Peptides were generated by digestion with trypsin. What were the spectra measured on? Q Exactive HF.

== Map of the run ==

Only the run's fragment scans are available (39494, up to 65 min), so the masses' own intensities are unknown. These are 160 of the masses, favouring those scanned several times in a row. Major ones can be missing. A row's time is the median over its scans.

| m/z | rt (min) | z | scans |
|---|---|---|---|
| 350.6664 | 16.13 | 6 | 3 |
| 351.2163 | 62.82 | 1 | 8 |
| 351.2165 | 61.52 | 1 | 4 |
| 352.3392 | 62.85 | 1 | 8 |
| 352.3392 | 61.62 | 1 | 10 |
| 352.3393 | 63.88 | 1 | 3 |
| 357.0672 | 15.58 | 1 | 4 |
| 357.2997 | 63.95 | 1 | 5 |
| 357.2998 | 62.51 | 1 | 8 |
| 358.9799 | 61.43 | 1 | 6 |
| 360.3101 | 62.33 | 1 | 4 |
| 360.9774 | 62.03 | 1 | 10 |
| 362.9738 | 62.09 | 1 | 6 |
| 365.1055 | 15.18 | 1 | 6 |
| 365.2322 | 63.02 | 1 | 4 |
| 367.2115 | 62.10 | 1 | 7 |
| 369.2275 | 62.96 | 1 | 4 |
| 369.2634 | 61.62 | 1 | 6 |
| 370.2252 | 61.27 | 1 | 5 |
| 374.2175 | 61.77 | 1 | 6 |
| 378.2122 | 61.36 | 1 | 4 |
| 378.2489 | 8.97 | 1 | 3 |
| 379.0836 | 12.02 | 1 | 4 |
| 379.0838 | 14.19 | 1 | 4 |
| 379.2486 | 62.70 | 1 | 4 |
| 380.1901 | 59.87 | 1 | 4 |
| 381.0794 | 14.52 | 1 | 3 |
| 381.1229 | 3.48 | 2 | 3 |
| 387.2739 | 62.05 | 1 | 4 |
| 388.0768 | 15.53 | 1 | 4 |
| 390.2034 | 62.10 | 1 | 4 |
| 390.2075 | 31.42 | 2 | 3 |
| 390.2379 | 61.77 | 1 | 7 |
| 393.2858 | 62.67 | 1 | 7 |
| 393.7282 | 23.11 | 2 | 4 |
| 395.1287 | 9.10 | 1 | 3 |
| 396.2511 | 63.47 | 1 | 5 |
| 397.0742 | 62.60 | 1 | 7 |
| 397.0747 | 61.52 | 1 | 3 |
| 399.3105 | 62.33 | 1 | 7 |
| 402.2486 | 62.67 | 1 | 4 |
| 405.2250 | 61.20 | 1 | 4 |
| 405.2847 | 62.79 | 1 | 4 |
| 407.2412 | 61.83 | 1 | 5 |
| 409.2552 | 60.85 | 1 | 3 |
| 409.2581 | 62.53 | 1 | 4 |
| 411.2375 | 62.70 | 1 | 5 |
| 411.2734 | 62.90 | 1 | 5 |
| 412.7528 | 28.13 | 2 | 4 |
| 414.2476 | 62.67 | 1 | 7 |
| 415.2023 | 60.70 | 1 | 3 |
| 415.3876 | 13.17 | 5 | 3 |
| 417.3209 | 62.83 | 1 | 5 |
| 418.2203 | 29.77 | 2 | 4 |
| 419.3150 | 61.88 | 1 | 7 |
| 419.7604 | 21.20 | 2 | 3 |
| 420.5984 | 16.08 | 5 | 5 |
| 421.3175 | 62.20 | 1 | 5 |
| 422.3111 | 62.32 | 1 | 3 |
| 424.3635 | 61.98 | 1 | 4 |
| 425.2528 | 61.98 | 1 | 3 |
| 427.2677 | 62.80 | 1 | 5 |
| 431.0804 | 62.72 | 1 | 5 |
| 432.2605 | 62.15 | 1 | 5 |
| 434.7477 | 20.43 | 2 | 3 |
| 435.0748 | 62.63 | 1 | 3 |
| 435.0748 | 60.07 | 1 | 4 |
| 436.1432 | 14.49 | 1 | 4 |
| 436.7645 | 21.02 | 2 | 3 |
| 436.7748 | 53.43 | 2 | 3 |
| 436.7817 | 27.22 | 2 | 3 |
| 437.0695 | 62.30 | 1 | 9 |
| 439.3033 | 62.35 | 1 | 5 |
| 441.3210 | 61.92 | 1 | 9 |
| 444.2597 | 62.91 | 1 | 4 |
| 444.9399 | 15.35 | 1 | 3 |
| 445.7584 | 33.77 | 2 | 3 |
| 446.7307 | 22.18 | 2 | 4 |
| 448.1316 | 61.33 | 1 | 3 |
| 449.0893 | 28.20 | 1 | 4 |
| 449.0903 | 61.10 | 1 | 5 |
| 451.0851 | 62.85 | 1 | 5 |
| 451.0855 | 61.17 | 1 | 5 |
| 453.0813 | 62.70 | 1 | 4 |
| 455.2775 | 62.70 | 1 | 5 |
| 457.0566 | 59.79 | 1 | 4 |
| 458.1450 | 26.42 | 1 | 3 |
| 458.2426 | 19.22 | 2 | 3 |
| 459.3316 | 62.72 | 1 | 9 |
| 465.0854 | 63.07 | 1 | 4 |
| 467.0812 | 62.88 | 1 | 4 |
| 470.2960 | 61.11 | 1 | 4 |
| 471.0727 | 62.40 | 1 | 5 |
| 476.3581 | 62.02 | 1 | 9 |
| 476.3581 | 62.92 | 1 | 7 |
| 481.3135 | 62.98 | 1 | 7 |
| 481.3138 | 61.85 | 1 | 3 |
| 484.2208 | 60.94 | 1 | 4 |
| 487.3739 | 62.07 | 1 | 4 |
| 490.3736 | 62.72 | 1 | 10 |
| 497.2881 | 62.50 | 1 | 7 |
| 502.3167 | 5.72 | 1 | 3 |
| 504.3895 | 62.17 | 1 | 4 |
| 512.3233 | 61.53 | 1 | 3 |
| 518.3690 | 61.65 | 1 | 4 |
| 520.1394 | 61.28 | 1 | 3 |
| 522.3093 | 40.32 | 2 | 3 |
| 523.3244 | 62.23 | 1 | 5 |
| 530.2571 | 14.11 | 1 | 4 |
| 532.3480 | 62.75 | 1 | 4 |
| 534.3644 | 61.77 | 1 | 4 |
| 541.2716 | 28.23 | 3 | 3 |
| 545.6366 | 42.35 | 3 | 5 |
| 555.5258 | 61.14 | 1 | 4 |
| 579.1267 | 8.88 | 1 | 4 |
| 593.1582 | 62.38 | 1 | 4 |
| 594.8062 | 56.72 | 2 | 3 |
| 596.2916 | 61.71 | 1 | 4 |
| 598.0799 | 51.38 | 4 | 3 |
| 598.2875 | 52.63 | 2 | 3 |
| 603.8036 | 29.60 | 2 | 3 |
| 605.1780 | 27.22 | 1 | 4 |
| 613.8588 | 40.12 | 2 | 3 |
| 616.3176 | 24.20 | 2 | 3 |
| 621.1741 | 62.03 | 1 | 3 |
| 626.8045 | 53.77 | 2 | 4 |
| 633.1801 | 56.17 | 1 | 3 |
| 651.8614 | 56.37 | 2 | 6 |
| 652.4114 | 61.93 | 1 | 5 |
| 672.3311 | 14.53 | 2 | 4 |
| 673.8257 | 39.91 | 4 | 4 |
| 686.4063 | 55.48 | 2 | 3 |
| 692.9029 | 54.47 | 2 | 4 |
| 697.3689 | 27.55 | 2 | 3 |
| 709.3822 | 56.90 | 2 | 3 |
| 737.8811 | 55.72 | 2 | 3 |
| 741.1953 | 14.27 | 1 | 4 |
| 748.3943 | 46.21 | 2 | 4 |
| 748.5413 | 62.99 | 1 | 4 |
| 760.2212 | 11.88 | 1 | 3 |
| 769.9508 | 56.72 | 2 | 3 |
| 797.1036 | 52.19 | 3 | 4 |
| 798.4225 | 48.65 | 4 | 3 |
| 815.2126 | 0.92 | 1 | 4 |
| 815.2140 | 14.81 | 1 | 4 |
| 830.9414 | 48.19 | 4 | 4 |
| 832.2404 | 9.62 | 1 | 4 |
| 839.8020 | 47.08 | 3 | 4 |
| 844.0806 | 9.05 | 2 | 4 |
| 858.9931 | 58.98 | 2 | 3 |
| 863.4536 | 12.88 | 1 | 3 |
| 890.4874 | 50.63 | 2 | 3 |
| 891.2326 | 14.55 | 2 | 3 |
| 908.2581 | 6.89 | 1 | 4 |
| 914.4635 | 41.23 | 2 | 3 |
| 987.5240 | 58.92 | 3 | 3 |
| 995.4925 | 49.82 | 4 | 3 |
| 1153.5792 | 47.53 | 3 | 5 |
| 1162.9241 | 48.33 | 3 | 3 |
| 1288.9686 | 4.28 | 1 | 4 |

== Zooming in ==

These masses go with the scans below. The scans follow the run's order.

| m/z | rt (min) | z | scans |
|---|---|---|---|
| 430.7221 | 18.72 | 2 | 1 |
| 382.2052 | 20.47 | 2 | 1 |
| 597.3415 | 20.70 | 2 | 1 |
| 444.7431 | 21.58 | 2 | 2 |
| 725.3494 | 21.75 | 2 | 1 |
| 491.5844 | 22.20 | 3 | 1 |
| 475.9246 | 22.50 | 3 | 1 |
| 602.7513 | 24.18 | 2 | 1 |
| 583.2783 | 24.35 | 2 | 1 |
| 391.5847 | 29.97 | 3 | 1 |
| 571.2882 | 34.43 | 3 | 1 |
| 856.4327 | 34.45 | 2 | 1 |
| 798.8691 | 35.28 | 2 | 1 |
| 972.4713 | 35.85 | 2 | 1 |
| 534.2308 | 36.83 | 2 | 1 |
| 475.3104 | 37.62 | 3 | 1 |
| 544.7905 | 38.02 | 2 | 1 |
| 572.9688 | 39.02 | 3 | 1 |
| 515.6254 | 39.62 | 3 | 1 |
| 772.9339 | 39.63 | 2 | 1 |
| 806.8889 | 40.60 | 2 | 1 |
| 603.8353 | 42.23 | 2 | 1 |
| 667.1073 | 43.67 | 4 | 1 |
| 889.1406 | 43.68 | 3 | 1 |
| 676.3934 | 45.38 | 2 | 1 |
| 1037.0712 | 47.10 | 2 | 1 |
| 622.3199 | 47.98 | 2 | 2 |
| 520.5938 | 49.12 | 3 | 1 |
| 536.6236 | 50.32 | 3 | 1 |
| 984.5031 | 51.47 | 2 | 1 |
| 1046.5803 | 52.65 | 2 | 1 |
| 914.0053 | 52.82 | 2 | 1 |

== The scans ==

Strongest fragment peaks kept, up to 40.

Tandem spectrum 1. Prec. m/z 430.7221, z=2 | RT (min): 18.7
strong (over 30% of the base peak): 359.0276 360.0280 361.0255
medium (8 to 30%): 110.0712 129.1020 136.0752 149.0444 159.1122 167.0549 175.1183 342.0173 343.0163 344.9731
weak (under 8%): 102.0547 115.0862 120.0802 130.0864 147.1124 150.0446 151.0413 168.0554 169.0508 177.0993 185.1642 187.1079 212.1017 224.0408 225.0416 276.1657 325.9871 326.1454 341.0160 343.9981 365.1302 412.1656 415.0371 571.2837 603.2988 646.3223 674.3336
Top hit: SVASFGHR - 35%
Ions assigned: [(110.0712, "imm(H)"), (120.0802, "imm(F)"), (159.1122, "a2"), (175.1183, "y1"), (187.1079, "b2"), (603.2988, "y5"), (674.3336, "y6")]

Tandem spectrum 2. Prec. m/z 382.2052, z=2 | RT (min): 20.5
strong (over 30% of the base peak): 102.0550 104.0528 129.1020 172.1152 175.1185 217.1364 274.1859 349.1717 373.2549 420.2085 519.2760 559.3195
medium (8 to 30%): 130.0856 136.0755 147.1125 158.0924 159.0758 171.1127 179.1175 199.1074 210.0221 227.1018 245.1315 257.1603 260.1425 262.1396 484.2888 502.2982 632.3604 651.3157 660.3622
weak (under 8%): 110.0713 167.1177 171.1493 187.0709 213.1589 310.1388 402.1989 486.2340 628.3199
Top hit: MLVASDK - 98%
Ions assigned: [(104.0528, "imm(M)"), (129.1020, "y1-H2O"), (130.0856, "y1-NH3"), (147.1125, "y1"), (159.0758, "internal-AS"), (171.1127, "internal-VA"), (213.1589, "internal-LV"), (217.1364, "a2"), (245.1315, "b2"), (260.1425, "y5++"), (262.1396, "y2"), (349.1717, "y3"), (402.1989, "y4-H2O"), (420.2085, "y4"), (519.2760, "y5"), (632.3604, "y6")]

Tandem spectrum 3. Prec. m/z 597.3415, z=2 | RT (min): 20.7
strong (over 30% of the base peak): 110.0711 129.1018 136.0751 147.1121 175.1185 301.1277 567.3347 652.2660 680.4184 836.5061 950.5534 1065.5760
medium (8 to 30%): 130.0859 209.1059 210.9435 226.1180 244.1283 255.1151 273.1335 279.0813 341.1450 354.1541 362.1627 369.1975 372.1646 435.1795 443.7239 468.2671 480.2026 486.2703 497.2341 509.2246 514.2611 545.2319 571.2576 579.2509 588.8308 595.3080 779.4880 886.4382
Top hit: KDNGVIVVGHR - 99%
Ions assigned: [(110.0711, "imm(H)"), (175.1185, "y1"), (226.1180, "b2-H2O"), (244.1283, "b2"), (341.1450, "b3-NH3"), (369.1975, "y3"), (468.2671, "y4"), (497.2341, "b5-NH3"), (514.2611, "b5"), (567.3347, "y5"), (588.8308, "p-NH3++"), (680.4184, "y6"), (779.4880, "y7"), (836.5061, "y8"), (950.5534, "y9"), (1065.5760, "y10")]

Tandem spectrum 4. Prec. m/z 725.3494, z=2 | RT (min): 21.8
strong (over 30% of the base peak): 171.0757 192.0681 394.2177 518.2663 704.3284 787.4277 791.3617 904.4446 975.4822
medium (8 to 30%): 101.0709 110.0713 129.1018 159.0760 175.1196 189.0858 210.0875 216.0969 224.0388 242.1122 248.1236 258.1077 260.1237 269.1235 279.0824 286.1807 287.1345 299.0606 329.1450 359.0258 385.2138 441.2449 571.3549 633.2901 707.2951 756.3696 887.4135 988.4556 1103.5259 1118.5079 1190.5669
Top hit: TSASQALSADSQQR - 99%
Ions assigned: [(101.0709, "imm(Q)"), (159.0760, "internal-SA"), (171.0757, "b2-H2O"), (175.1196, "y1"), (189.0858, "b2"), (216.0969, "internal-SQ"), (242.1122, "b3-H2O"), (260.1237, "b3"), (269.1235, "internal-ASQ-H2O"), (287.1345, "internal-ASQ"), (329.1450, "b4-H2O"), (518.2663, "y4"), (633.2901, "y5"), (704.3284, "y6"), (791.3617, "y7"), (887.4135, "y8-NH3"), (904.4446, "y8"), (975.4822, "y9"), (1103.5259, "y10"), (1190.5669, "y11")]

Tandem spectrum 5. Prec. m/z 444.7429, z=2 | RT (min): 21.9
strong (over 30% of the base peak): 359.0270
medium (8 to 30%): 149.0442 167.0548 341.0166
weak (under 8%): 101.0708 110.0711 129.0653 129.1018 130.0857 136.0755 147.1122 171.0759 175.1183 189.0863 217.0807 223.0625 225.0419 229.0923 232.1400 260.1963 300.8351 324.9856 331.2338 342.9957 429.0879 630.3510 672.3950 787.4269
Top hit: TDNNIALK - 90%
Ions assigned: [(129.1018, "y1-H2O"), (130.0857, "y1-NH3"), (147.1122, "y1"), (189.0863, "a2"), (217.0807, "b2"), (260.1963, "y2"), (331.2338, "y3"), (672.3950, "y6"), (787.4269, "y7")]

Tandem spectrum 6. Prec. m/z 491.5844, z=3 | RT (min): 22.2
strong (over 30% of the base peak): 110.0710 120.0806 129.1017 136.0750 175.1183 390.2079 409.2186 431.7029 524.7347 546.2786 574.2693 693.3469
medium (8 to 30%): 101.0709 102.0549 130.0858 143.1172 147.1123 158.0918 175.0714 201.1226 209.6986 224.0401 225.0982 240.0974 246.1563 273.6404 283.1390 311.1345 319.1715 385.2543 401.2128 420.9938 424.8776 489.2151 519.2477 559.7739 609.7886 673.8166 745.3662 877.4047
Top hit: LSHQQSVFHYAR - 99%
Ions assigned: [(101.0709, "imm(Q)"), (110.0710, "imm(H)"), (120.0806, "imm(F)"), (136.0750, "imm(Y)"), (158.0918, "y1-NH3"), (175.1183, "y1"), (201.1226, "b2"), (246.1563, "y2"), (273.6404, "y4++"), (409.2186, "y3"), (424.8776, "y10+++"), (546.2786, "y4"), (559.7739, "y9-NH3++"), (693.3469, "y5")]

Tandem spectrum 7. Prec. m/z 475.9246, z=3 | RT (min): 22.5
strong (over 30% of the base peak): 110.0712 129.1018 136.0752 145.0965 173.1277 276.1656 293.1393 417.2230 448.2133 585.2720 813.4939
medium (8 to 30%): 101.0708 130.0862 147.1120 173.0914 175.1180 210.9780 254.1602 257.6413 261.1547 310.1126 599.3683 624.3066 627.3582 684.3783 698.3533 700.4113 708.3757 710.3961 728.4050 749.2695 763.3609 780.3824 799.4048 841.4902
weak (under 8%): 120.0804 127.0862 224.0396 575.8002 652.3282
Top hit: RPYPITIHGDTR - 99%
Ions assigned: [(110.0712, "imm(H)"), (136.0752, "imm(Y)"), (175.1180, "y1"), (254.1602, "b2"), (257.6413, "b4++"), (276.1656, "y2"), (293.1393, "y5++"), (310.1126, "internal-HGD"), (417.2230, "b3"), (448.2133, "y4"), (575.8002, "b10++"), (585.2720, "y5"), (599.3683, "a5"), (627.3582, "b5"), (698.3533, "y6"), (700.4113, "a6"), (710.3961, "b6-H2O"), (728.4050, "b6"), (799.4048, "y7"), (813.4939, "a7"), (841.4902, "b7")]

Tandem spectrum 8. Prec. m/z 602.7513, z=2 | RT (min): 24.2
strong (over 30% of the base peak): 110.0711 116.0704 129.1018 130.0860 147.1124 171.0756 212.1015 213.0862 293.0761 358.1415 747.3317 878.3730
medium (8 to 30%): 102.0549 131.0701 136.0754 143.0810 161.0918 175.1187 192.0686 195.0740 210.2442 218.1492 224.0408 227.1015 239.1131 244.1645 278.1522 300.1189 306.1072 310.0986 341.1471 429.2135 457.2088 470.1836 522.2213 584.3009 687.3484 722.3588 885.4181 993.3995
Top hit: NPDMPQDEMK - 99%
Ions assigned: [(102.0549, "imm(E)"), (129.1018, "y1-H2O"), (130.0860, "y1-NH3"), (147.1124, "y1"), (195.0740, "b2-NH3"), (212.1015, "b2"), (278.1522, "y2"), (310.0986, "b3-NH3"), (341.1471, "internal-PQD"), (470.1836, "internal-PQDE"), (522.2213, "y4"), (747.3317, "y6"), (878.3730, "y7"), (993.3995, "y8")]

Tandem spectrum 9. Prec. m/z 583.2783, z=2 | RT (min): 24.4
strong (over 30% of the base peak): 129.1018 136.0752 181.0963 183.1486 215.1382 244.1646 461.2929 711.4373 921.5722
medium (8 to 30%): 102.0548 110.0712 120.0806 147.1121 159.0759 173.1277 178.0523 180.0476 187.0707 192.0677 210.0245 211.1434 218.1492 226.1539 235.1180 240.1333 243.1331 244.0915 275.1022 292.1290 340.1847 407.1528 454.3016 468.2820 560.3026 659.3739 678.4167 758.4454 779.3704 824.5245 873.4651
Top hit: GESLNAMSSAAK - 90%
Ions assigned: [(102.0548, "imm(E)"), (129.1018, "y1-H2O"), (147.1121, "y1"), (159.0759, "a2"), (187.0707, "b2"), (218.1492, "y2"), (779.3704, "y8")]
Apparently also in the isolation window: LEPIEKPLPK (2+, m/z 582.36): b2 243.1331, y2 244.1646, b3 340.1847, y4 454.3016, y6 711.4373, y7 824.5245, y8 921.5722

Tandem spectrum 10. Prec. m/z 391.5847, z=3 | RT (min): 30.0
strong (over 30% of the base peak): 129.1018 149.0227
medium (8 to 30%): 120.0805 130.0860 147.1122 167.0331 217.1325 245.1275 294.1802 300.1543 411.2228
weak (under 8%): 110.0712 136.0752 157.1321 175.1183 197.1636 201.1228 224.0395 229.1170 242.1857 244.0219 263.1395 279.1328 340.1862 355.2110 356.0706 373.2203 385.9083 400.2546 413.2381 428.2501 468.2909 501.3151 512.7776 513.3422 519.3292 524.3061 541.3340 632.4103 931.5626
Top hit: KIDAIIKPFK - 99%
Ions assigned: [(120.0805, "imm(F)"), (129.1018, "y1-H2O"), (130.0860, "y1-NH3"), (147.1122, "y1"), (242.1857, "b2"), (294.1802, "y2"), (300.1543, "internal-IDA"), (340.1862, "b3-NH3"), (373.2203, "y3-H2O"), (385.9083, "p-NH3+++"), (400.2546, "y7-NH3++"), (411.2228, "b4-NH3"), (413.2381, "internal-IDAI"), (428.2501, "b4"), (501.3151, "y4-H2O"), (513.3422, "a5"), (519.3292, "y4"), (524.3061, "b5-NH3"), (541.3340, "b5"), (632.4103, "y5"), (931.5626, "y8")]

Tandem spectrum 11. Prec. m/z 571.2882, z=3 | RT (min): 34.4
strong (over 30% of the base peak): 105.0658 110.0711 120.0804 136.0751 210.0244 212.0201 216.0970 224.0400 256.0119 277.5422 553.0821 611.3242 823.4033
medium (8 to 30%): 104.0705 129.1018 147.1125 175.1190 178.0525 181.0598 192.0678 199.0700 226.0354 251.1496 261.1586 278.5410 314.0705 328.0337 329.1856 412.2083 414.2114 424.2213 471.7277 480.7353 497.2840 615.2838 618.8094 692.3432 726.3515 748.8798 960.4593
Top hit: SQLFYIHPDNPQPR - 99%
Ions assigned: [(110.0711, "imm(H)"), (120.0804, "imm(F)"), (136.0751, "imm(Y)"), (175.1190, "y1"), (199.0700, "b2-NH3"), (216.0970, "b2"), (251.1496, "internal-IH"), (261.1586, "internal-LF"), (329.1856, "b3"), (412.2083, "y7++"), (414.2114, "internal-YIH"), (424.2213, "internal-LFY"), (471.7277, "y8-H2O++"), (480.7353, "y8++"), (497.2840, "y4"), (611.3242, "y5"), (618.8094, "y10++"), (692.3432, "y11++"), (726.3515, "y6"), (748.8798, "y12++"), (823.4033, "y7"), (960.4593, "y8")]

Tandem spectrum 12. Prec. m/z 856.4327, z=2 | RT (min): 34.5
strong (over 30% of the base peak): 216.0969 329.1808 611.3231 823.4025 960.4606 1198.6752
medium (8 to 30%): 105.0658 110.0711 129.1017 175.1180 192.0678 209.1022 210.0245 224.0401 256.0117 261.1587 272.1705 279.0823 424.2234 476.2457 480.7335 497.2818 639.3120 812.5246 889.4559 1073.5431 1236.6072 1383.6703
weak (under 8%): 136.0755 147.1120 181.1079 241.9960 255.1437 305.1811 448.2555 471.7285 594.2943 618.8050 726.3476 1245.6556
Same neutral mass as scan 11, at another charge and at about the same time. Recurring here: scan 11's y1, y4, y5, y6, y7, y8, y8++ and y10++.
Top hit: SQLFYIHPDNPQPR - 99%
Ions assigned: [(110.0711, "imm(H)"), (136.0755, "imm(Y)"), (175.1180, "y1"), (216.0969, "b2"), (255.1437, "y2-NH3"), (261.1587, "internal-LF"), (272.1705, "y2"), (329.1808, "b3"), (424.2234, "internal-LFY"), (448.2555, "a4"), (471.7285, "y8-H2O++"), (476.2457, "b4"), (480.7335, "y8++"), (497.2818, "y4"), (594.2943, "y5-NH3"), (611.3231, "y5"), (618.8050, "y10++"), (639.3120, "b5"), (726.3476, "y6"), (823.4025, "y7"), (889.4559, "b7"), (960.4606, "y8"), (1073.5431, "y9"), (1236.6072, "y10"), (1383.6703, "y11")]

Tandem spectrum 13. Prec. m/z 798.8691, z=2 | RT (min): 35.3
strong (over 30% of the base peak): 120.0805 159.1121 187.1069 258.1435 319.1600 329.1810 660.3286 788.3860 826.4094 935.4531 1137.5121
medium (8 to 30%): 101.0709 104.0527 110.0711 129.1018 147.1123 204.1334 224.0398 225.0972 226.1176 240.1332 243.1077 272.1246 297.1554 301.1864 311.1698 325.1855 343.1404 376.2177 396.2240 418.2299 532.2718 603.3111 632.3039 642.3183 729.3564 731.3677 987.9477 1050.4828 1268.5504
Top hit: SVAAMSDFGAGANVDGK - 99%
Ions assigned: [(104.0527, "imm(M)"), (120.0805, "imm(F)"), (129.1018, "y1-H2O"), (147.1123, "y1"), (159.1121, "a2"), (187.1069, "b2"), (204.1334, "y2"), (240.1332, "b3-H2O"), (243.1077, "internal-GAN"), (258.1435, "b3"), (272.1246, "internal-VDG"), (301.1864, "a4"), (311.1698, "b4-H2O"), (319.1600, "y3"), (329.1810, "b4"), (418.2299, "y4"), (532.2718, "y5"), (603.3111, "y6"), (642.3183, "y7-H2O"), (660.3286, "y7"), (731.3677, "y8"), (788.3860, "y9"), (935.4531, "y10"), (1050.4828, "y11"), (1137.5121, "y12"), (1268.5504, "y13")]

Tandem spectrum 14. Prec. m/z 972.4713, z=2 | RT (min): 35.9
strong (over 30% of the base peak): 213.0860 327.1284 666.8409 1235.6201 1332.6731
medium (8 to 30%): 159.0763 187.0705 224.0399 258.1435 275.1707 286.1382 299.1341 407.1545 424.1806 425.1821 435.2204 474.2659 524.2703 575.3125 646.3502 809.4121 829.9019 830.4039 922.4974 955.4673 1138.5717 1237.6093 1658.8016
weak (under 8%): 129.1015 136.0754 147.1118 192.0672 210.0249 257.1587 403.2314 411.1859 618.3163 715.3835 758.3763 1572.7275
Top hit: DAVPDNPPSEIYATAQQK - 99%
Ions assigned: [(129.1015, "y1-H2O"), (136.0754, "imm(Y)"), (147.1118, "y1"), (159.0763, "a2"), (187.0705, "b2"), (213.0860, "internal-PD"), (257.1587, "y2-H2O"), (258.1435, "a3"), (275.1707, "y2"), (286.1382, "b3"), (327.1284, "internal-PDN"), (403.2314, "y3"), (411.1859, "internal-PPSE"), (424.1806, "internal-PDNP"), (474.2659, "y4"), (524.2703, "internal-PPSEI"), (575.3125, "y5"), (618.3163, "y11++"), (646.3502, "y6"), (666.8409, "y12++"), (809.4121, "y7"), (829.9019, "y15++"), (830.4039, "y15++ isotope"), (922.4974, "y8"), (1138.5717, "y10"), (1235.6201, "y11"), (1332.6731, "y12"), (1658.8016, "y15")]

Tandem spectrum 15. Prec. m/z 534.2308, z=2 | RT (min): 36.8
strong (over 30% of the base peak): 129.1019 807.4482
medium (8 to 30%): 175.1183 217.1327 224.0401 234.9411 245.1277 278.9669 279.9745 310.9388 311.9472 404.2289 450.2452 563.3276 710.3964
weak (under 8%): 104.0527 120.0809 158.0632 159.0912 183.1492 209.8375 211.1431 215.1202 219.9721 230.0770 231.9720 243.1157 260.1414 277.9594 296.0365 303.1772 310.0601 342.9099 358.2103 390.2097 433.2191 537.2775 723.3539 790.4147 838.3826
Top hit: NDDWFTNR - 90%
Ions assigned: [(120.0809, "imm(F)"), (159.0912, "imm(W)"), (175.1183, "y1"), (230.0770, "b2"), (390.2097, "y3"), (537.2775, "y4"), (723.3539, "y5"), (838.3826, "y6")]
Apparently also in the isolation window: MKPFIFGAR (2+, m/z 533.80): b2 260.1414, y3 303.1772, y4 450.2452, y5 563.3276, y6 710.3964, y7 807.4482

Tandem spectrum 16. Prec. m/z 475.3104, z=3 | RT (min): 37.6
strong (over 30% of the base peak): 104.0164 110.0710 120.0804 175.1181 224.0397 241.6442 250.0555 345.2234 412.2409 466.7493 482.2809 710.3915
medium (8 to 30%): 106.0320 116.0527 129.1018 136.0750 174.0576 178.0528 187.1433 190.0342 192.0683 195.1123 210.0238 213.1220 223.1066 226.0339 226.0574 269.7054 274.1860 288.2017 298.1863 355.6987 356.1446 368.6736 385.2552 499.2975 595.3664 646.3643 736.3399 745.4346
Top hit: KKVPIIVFNPLR - 99%
Ions assigned: [(120.0804, "imm(F)"), (129.1018, "b2++"), (175.1181, "y1"), (288.2017, "y2"), (385.2552, "y3"), (499.2975, "y4"), (646.3643, "y5"), (745.4346, "y6")]

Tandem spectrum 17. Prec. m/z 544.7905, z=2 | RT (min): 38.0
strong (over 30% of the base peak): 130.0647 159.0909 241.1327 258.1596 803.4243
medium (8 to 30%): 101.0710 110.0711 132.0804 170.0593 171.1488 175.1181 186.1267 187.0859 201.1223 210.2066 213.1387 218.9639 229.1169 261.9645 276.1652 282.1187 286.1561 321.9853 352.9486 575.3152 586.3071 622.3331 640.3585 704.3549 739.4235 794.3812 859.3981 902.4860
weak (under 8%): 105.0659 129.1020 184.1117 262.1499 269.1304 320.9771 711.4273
Top hit: WVVEGIETR - 99%
Ions assigned: [(159.0909, "imm(W)"), (175.1181, "y1"), (201.1223, "internal-VE-CO"), (229.1169, "internal-VE"), (258.1596, "a2"), (276.1652, "y2"), (286.1561, "b2"), (575.3152, "y5"), (704.3549, "y6"), (803.4243, "y7"), (902.4860, "y8")]

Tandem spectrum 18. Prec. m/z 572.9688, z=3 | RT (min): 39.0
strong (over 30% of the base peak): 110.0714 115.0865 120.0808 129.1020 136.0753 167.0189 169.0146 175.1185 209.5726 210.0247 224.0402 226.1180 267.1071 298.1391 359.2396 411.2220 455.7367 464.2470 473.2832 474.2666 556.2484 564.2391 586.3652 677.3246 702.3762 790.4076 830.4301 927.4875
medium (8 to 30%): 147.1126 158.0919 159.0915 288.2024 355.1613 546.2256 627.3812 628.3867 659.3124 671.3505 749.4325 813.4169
Top hit: EHPAEILPQEVDALR - 99%
Ions assigned: [(110.0714, "imm(H)"), (158.0919, "y1-NH3"), (175.1185, "y1"), (226.1180, "internal-PQ"), (267.1071, "b2"), (288.2024, "y2"), (298.1391, "internal-PAE"), (355.1613, "internal-PQE"), (359.2396, "y3"), (411.2220, "internal-PAEI"), (455.7367, "y8-NH3++"), (464.2470, "y8++"), (474.2666, "y4"), (546.2256, "b5-H2O"), (564.2391, "b5"), (659.3124, "b6-H2O"), (677.3246, "b6"), (702.3762, "y6"), (790.4076, "b7"), (830.4301, "y7"), (927.4875, "y8")]

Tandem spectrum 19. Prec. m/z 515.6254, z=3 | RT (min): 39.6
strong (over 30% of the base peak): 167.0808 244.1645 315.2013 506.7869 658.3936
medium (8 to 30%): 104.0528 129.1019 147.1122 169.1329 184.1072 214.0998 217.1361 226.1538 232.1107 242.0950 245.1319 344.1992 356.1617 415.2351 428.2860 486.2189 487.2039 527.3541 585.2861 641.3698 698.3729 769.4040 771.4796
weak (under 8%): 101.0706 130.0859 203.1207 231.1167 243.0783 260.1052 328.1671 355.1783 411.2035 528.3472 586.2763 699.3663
Top hit: LMFIVGKDPAIANR - 60%
Ions assigned: [(104.0528, "imm(M)"), (217.1361, "a2"), (245.1319, "b2"), (641.3698, "y6")]
Apparently also in the isolation window: QMIMVLAPK (2+, m/z 515.79): y1 147.1122, y2 244.1645, b2 260.1052, y3 315.2013, y4 428.2860, y5 527.3541, y6 658.3936, y7 771.4796

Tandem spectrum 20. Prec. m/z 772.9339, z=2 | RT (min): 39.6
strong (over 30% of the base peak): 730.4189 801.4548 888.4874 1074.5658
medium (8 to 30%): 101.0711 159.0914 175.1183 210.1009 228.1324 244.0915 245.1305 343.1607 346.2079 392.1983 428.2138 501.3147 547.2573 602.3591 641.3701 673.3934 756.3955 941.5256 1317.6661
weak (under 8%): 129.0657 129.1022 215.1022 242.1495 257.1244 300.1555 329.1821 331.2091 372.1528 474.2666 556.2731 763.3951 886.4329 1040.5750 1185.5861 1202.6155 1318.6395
Top hit: LMFIVGKDPAIANR - 90%
Ions assigned: [(175.1183, "y1"), (245.1305, "b2"), (392.1983, "b3"), (641.3701, "y6"), (756.3955, "y7"), (1040.5750, "y10")]
Apparently also in the isolation window: GAVDQWSAGATGLGVR (2+, m/z 772.89): b2 129.0657, b3 228.1324, y3 331.2091, b4 343.1607, y5 501.3147, y6 602.3591, y7 673.3934, y8 730.4189, y9 801.4548, y10 888.4874, y11 1074.5658, y12 1202.6155

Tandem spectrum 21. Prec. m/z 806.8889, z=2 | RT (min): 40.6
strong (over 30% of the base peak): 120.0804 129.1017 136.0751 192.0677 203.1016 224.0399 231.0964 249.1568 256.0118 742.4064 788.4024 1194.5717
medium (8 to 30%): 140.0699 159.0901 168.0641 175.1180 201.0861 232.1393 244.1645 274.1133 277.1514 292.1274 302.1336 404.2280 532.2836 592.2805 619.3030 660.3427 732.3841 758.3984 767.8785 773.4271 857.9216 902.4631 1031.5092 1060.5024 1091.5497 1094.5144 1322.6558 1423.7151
Top hit: YLFEC[+71.0371]QDAGSLAPK - 90%
Ions assigned: [(120.0804, "imm(F)"), (129.1017, "y1-H2O"), (136.0751, "imm(Y)"), (244.1645, "y2"), (249.1568, "a2"), (277.1514, "b2"), (758.3984, "y8"), (1060.5024, "y10")]
Apparently also in the isolation window: TEAESWYQTKYEELQQTAGR (3+, m/z 806.71): y1 175.1180, b2 231.0964, y2 232.1393, b3 302.1336, y4 404.2280, y5 532.2836, y6 660.3427, y7 773.4271, y8 902.4631, y9 1031.5092, y10 1194.5717, y12 1423.7151

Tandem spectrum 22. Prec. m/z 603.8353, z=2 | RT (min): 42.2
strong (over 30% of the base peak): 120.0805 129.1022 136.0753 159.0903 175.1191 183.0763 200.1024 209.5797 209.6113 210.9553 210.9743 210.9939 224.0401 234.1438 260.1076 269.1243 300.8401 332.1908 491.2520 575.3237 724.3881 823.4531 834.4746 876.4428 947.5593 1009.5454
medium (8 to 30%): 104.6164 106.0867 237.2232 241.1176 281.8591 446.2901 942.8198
Top hit: none found

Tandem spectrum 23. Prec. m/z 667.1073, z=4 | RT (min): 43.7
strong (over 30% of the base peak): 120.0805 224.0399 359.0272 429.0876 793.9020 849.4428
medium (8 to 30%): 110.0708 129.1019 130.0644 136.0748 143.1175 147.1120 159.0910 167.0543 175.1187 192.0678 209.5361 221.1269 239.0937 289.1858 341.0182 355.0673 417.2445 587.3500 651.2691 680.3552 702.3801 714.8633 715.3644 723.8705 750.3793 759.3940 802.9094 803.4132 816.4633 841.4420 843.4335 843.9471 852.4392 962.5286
Top hit: NRIPVVAQHTGADSASVIFDAVQAAK - 90%
Ions assigned: [(110.0708, "imm(H)"), (120.0805, "imm(F)"), (129.1019, "y1-H2O"), (147.1120, "y1"), (289.1858, "y3"), (417.2445, "y4"), (587.3500, "y6"), (680.3552, "b13++"), (702.3801, "y7"), (714.8633, "b14-H2O++"), (715.3644, "b14-NH3++"), (723.8705, "b14++"), (750.3793, "b22+++"), (759.3940, "b15++"), (793.9020, "b16-H2O++"), (802.9094, "b16++"), (803.4132, "b16++ isotope"), (843.4335, "b17-H2O++"), (849.4428, "y8"), (852.4392, "b17++"), (962.5286, "y9")]

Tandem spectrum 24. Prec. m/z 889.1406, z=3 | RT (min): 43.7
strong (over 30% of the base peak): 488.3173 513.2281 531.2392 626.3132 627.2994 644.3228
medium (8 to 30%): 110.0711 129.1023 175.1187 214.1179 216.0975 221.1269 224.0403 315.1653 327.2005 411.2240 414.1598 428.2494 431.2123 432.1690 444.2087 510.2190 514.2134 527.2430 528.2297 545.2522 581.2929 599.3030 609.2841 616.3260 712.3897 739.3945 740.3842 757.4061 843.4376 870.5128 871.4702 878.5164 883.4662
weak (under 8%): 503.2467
Top hit: NRIPVVAQHTGADSASVIFDAVQAAK - 60%
Ions assigned: [(110.0711, "imm(H)"), (129.1023, "y1-H2O"), (843.4376, "b17-H2O++"), (878.5164, "b8"), (883.4662, "p-NH3+++")]

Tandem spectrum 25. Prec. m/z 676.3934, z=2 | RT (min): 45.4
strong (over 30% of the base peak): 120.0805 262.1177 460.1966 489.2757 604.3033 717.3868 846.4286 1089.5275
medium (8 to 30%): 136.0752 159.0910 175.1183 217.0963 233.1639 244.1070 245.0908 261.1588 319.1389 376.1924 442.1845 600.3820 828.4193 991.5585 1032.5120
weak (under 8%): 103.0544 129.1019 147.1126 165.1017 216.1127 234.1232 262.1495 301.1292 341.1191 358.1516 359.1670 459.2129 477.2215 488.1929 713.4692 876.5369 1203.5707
Top hit: LFVDYLSPLKR at M+1 - 90%
Ions assigned: [(120.0805, "imm(F)"), (136.0752, "imm(Y)"), (175.1183, "y1"), (233.1639, "a2"), (261.1588, "b2"), (600.3820, "y5"), (713.4692, "y6"), (876.5369, "y7"), (991.5585, "y8")]

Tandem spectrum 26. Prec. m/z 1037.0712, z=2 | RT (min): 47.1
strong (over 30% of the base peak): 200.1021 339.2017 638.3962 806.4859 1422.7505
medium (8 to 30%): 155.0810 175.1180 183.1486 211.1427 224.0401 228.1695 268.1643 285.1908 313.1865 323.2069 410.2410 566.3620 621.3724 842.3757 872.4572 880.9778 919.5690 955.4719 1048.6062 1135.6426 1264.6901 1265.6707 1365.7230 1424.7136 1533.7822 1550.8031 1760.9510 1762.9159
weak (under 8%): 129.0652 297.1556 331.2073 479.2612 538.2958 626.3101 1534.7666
Top hit: AGALPLQGTESELPAPPLGVR - 99%
Ions assigned: [(129.0652, "b2"), (175.1180, "y1"), (183.1486, "internal-LP-CO"), (200.1021, "b3"), (211.1427, "internal-LP"), (268.1643, "internal-PLG"), (285.1908, "a4"), (313.1865, "b4"), (331.2073, "y3"), (339.2017, "internal-PLQ"), (410.2410, "b5"), (621.3724, "y6-NH3"), (626.3101, "internal-PLQGTE"), (638.3962, "y6"), (806.4859, "y8"), (872.4572, "y17-NH3++"), (880.9778, "y17++"), (919.5690, "y9"), (1048.6062, "y10"), (1135.6426, "y11"), (1264.6901, "y12"), (1365.7230, "y13"), (1422.7505, "y14"), (1533.7822, "y15-NH3"), (1550.8031, "y15"), (1760.9510, "y17")]

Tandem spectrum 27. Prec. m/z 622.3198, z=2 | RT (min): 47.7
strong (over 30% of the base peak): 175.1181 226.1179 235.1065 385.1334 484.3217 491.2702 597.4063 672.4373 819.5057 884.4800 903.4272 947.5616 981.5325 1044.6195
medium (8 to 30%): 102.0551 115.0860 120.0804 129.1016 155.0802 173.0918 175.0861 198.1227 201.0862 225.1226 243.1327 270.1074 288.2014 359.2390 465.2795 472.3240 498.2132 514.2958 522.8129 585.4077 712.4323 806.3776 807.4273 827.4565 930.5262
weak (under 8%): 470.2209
Top hit: unknown
Seems to contain ions of: AEPQFSIIALR (2+, m/z 622.85): y1 175.1181, b2 201.0862, y2 288.2014, y3 359.2390, y4 472.3240, y5 585.4077, y6 672.4373, y7 819.5057, y8 947.5616, y9 1044.6195

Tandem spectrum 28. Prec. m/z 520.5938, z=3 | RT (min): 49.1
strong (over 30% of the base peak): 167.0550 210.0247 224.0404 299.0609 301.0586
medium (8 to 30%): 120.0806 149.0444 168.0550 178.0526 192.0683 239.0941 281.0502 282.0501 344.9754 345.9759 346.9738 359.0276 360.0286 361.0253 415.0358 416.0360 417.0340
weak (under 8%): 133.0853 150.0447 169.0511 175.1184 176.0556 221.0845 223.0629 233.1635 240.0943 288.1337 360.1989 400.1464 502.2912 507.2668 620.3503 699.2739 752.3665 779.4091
Top hit: MHMMPALQLFGAGR - 90%
Ions assigned: [(120.0806, "imm(F)"), (175.1184, "y1"), (360.1989, "y4"), (400.1464, "b3"), (507.2668, "y5"), (620.3503, "y6"), (699.2739, "b6")]

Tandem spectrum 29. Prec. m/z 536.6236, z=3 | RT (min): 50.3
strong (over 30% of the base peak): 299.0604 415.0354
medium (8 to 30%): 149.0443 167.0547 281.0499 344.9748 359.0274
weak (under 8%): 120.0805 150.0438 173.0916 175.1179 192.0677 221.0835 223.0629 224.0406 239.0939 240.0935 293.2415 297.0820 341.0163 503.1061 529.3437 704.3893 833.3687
Top hit: AEFVRDDVFQLLR - 70%
Ions assigned: [(120.0805, "imm(F)"), (173.0916, "a2"), (175.1179, "y1"), (529.3437, "y4"), (704.3893, "y11++"), (833.3687, "b7")]

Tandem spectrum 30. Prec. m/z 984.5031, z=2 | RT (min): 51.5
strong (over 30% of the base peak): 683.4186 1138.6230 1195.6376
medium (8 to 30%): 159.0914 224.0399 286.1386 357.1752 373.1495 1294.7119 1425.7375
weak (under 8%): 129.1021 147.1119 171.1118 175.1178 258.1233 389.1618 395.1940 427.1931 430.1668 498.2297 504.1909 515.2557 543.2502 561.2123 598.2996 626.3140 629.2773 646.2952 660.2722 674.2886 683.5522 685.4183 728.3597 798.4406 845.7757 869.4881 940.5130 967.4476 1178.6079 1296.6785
Top hit: GIDAWMVGPTAADPALQVR - 99%
Ions assigned: [(159.0914, "imm(W)"), (171.1118, "b2"), (175.1178, "y1"), (258.1233, "internal-AW"), (286.1386, "b3"), (357.1752, "b4"), (373.1495, "internal-DAW"), (389.1618, "internal-AWM"), (504.1909, "internal-DAWM"), (515.2557, "a5"), (543.2502, "b5"), (646.2952, "a6"), (674.2886, "b6"), (683.4186, "y6"), (798.4406, "y7"), (869.4881, "y8"), (940.5130, "y9"), (1138.6230, "y11"), (1178.6079, "y12-NH3"), (1195.6376, "y12"), (1294.7119, "y13"), (1425.7375, "y14")]

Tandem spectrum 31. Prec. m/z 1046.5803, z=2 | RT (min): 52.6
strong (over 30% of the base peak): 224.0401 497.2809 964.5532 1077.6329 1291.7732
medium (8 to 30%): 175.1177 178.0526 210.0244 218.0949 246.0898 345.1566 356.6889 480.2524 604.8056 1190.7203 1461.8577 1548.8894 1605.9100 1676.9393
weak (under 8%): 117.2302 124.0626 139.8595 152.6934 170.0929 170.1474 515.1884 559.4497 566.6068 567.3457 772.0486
Top hit: NMVAAGSGITLLPSLAVPPQR - 99%
Ions assigned: [(175.1177, "y1"), (218.0949, "a2"), (246.0898, "b2"), (345.1566, "b3"), (480.2524, "y4-NH3"), (497.2809, "y4"), (964.5532, "y9"), (1077.6329, "y10"), (1190.7203, "y11"), (1291.7732, "y12"), (1461.8577, "y14"), (1548.8894, "y15"), (1605.9100, "y16"), (1676.9393, "y17")]

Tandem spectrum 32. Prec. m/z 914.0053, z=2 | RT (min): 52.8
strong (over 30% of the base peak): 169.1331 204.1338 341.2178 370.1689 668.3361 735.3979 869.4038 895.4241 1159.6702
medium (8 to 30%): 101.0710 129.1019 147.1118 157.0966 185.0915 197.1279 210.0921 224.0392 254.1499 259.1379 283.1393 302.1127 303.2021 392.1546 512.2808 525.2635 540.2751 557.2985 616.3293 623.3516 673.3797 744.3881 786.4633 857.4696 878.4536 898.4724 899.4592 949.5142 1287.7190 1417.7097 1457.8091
Top hit: SPGQGLQPLYLEQLVGK - 99%
Ions assigned: [(101.0710, "imm(Q)"), (129.1019, "y1-H2O"), (147.1118, "y1"), (157.0966, "a2"), (185.0915, "b2"), (204.1338, "y2"), (283.1393, "internal-PGQ"), (303.2021, "y3"), (341.2178, "internal-QLV"), (370.1689, "b4"), (512.2808, "a6"), (540.2751, "b6"), (616.3293, "internal-PLYLE"), (668.3361, "b7"), (673.3797, "y6"), (744.3881, "internal-PLYLEQ"), (786.4633, "y7"), (878.4536, "b9"), (949.5142, "y8"), (1159.6702, "y10"), (1287.7190, "y11"), (1457.8091, "y13")]

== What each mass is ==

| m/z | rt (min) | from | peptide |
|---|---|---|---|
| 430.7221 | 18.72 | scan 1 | SVASFGHR (only a guess) |
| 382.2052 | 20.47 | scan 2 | MLVASDK |
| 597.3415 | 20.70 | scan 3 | KDNGVIVVGHR |
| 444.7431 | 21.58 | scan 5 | TDNNIALK |
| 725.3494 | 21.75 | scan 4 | TSASQALSADSQQR |
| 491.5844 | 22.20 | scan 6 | LSHQQSVFHYAR |
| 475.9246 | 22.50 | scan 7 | RPYPITIHGDTR |
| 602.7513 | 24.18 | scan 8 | NPDMPQDEMK |
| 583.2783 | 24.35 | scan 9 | GESLNAMSSAAK |
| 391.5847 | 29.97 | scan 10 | KIDAIIKPFK |
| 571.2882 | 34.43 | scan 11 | SQLFYIHPDNPQPR |
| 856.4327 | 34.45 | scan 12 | SQLFYIHPDNPQPR |
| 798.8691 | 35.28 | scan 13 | SVAAMSDFGAGANVDGK |
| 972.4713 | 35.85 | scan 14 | DAVPDNPPSEIYATAQQK |
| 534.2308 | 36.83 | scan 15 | NDDWFTNR |
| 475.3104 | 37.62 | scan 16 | KKVPIIVFNPLR |
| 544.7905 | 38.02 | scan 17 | WVVEGIETR |
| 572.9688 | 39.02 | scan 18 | EHPAEILPQEVDALR |
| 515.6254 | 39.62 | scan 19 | LMFIVGKDPAIANR (uncertain) |
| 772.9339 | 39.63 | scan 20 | LMFIVGKDPAIANR |
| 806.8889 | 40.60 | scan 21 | YLFEC[+71.0371]QDAGSLAPK |
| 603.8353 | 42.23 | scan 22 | no label |
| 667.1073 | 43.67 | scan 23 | NRIPVVAQHTGADSASVIFDAVQAAK |
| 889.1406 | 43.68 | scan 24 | NRIPVVAQHTGADSASVIFDAVQAAK (uncertain) |
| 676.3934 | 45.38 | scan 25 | LFVDYLSPLKR at M+1 |
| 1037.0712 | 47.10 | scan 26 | AGALPLQGTESELPAPPLGVR |
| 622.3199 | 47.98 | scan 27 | no label |
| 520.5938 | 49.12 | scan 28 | MHMMPALQLFGAGR |
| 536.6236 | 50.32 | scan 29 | AEFVRDDVFQLLR (uncertain) |
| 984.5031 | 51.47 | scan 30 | GIDAWMVGPTAADPALQVR |
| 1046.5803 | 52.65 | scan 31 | NMVAAGSGITLLPSLAVPPQR |
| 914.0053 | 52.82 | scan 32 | SPGQGLQPLYLEQLVGK |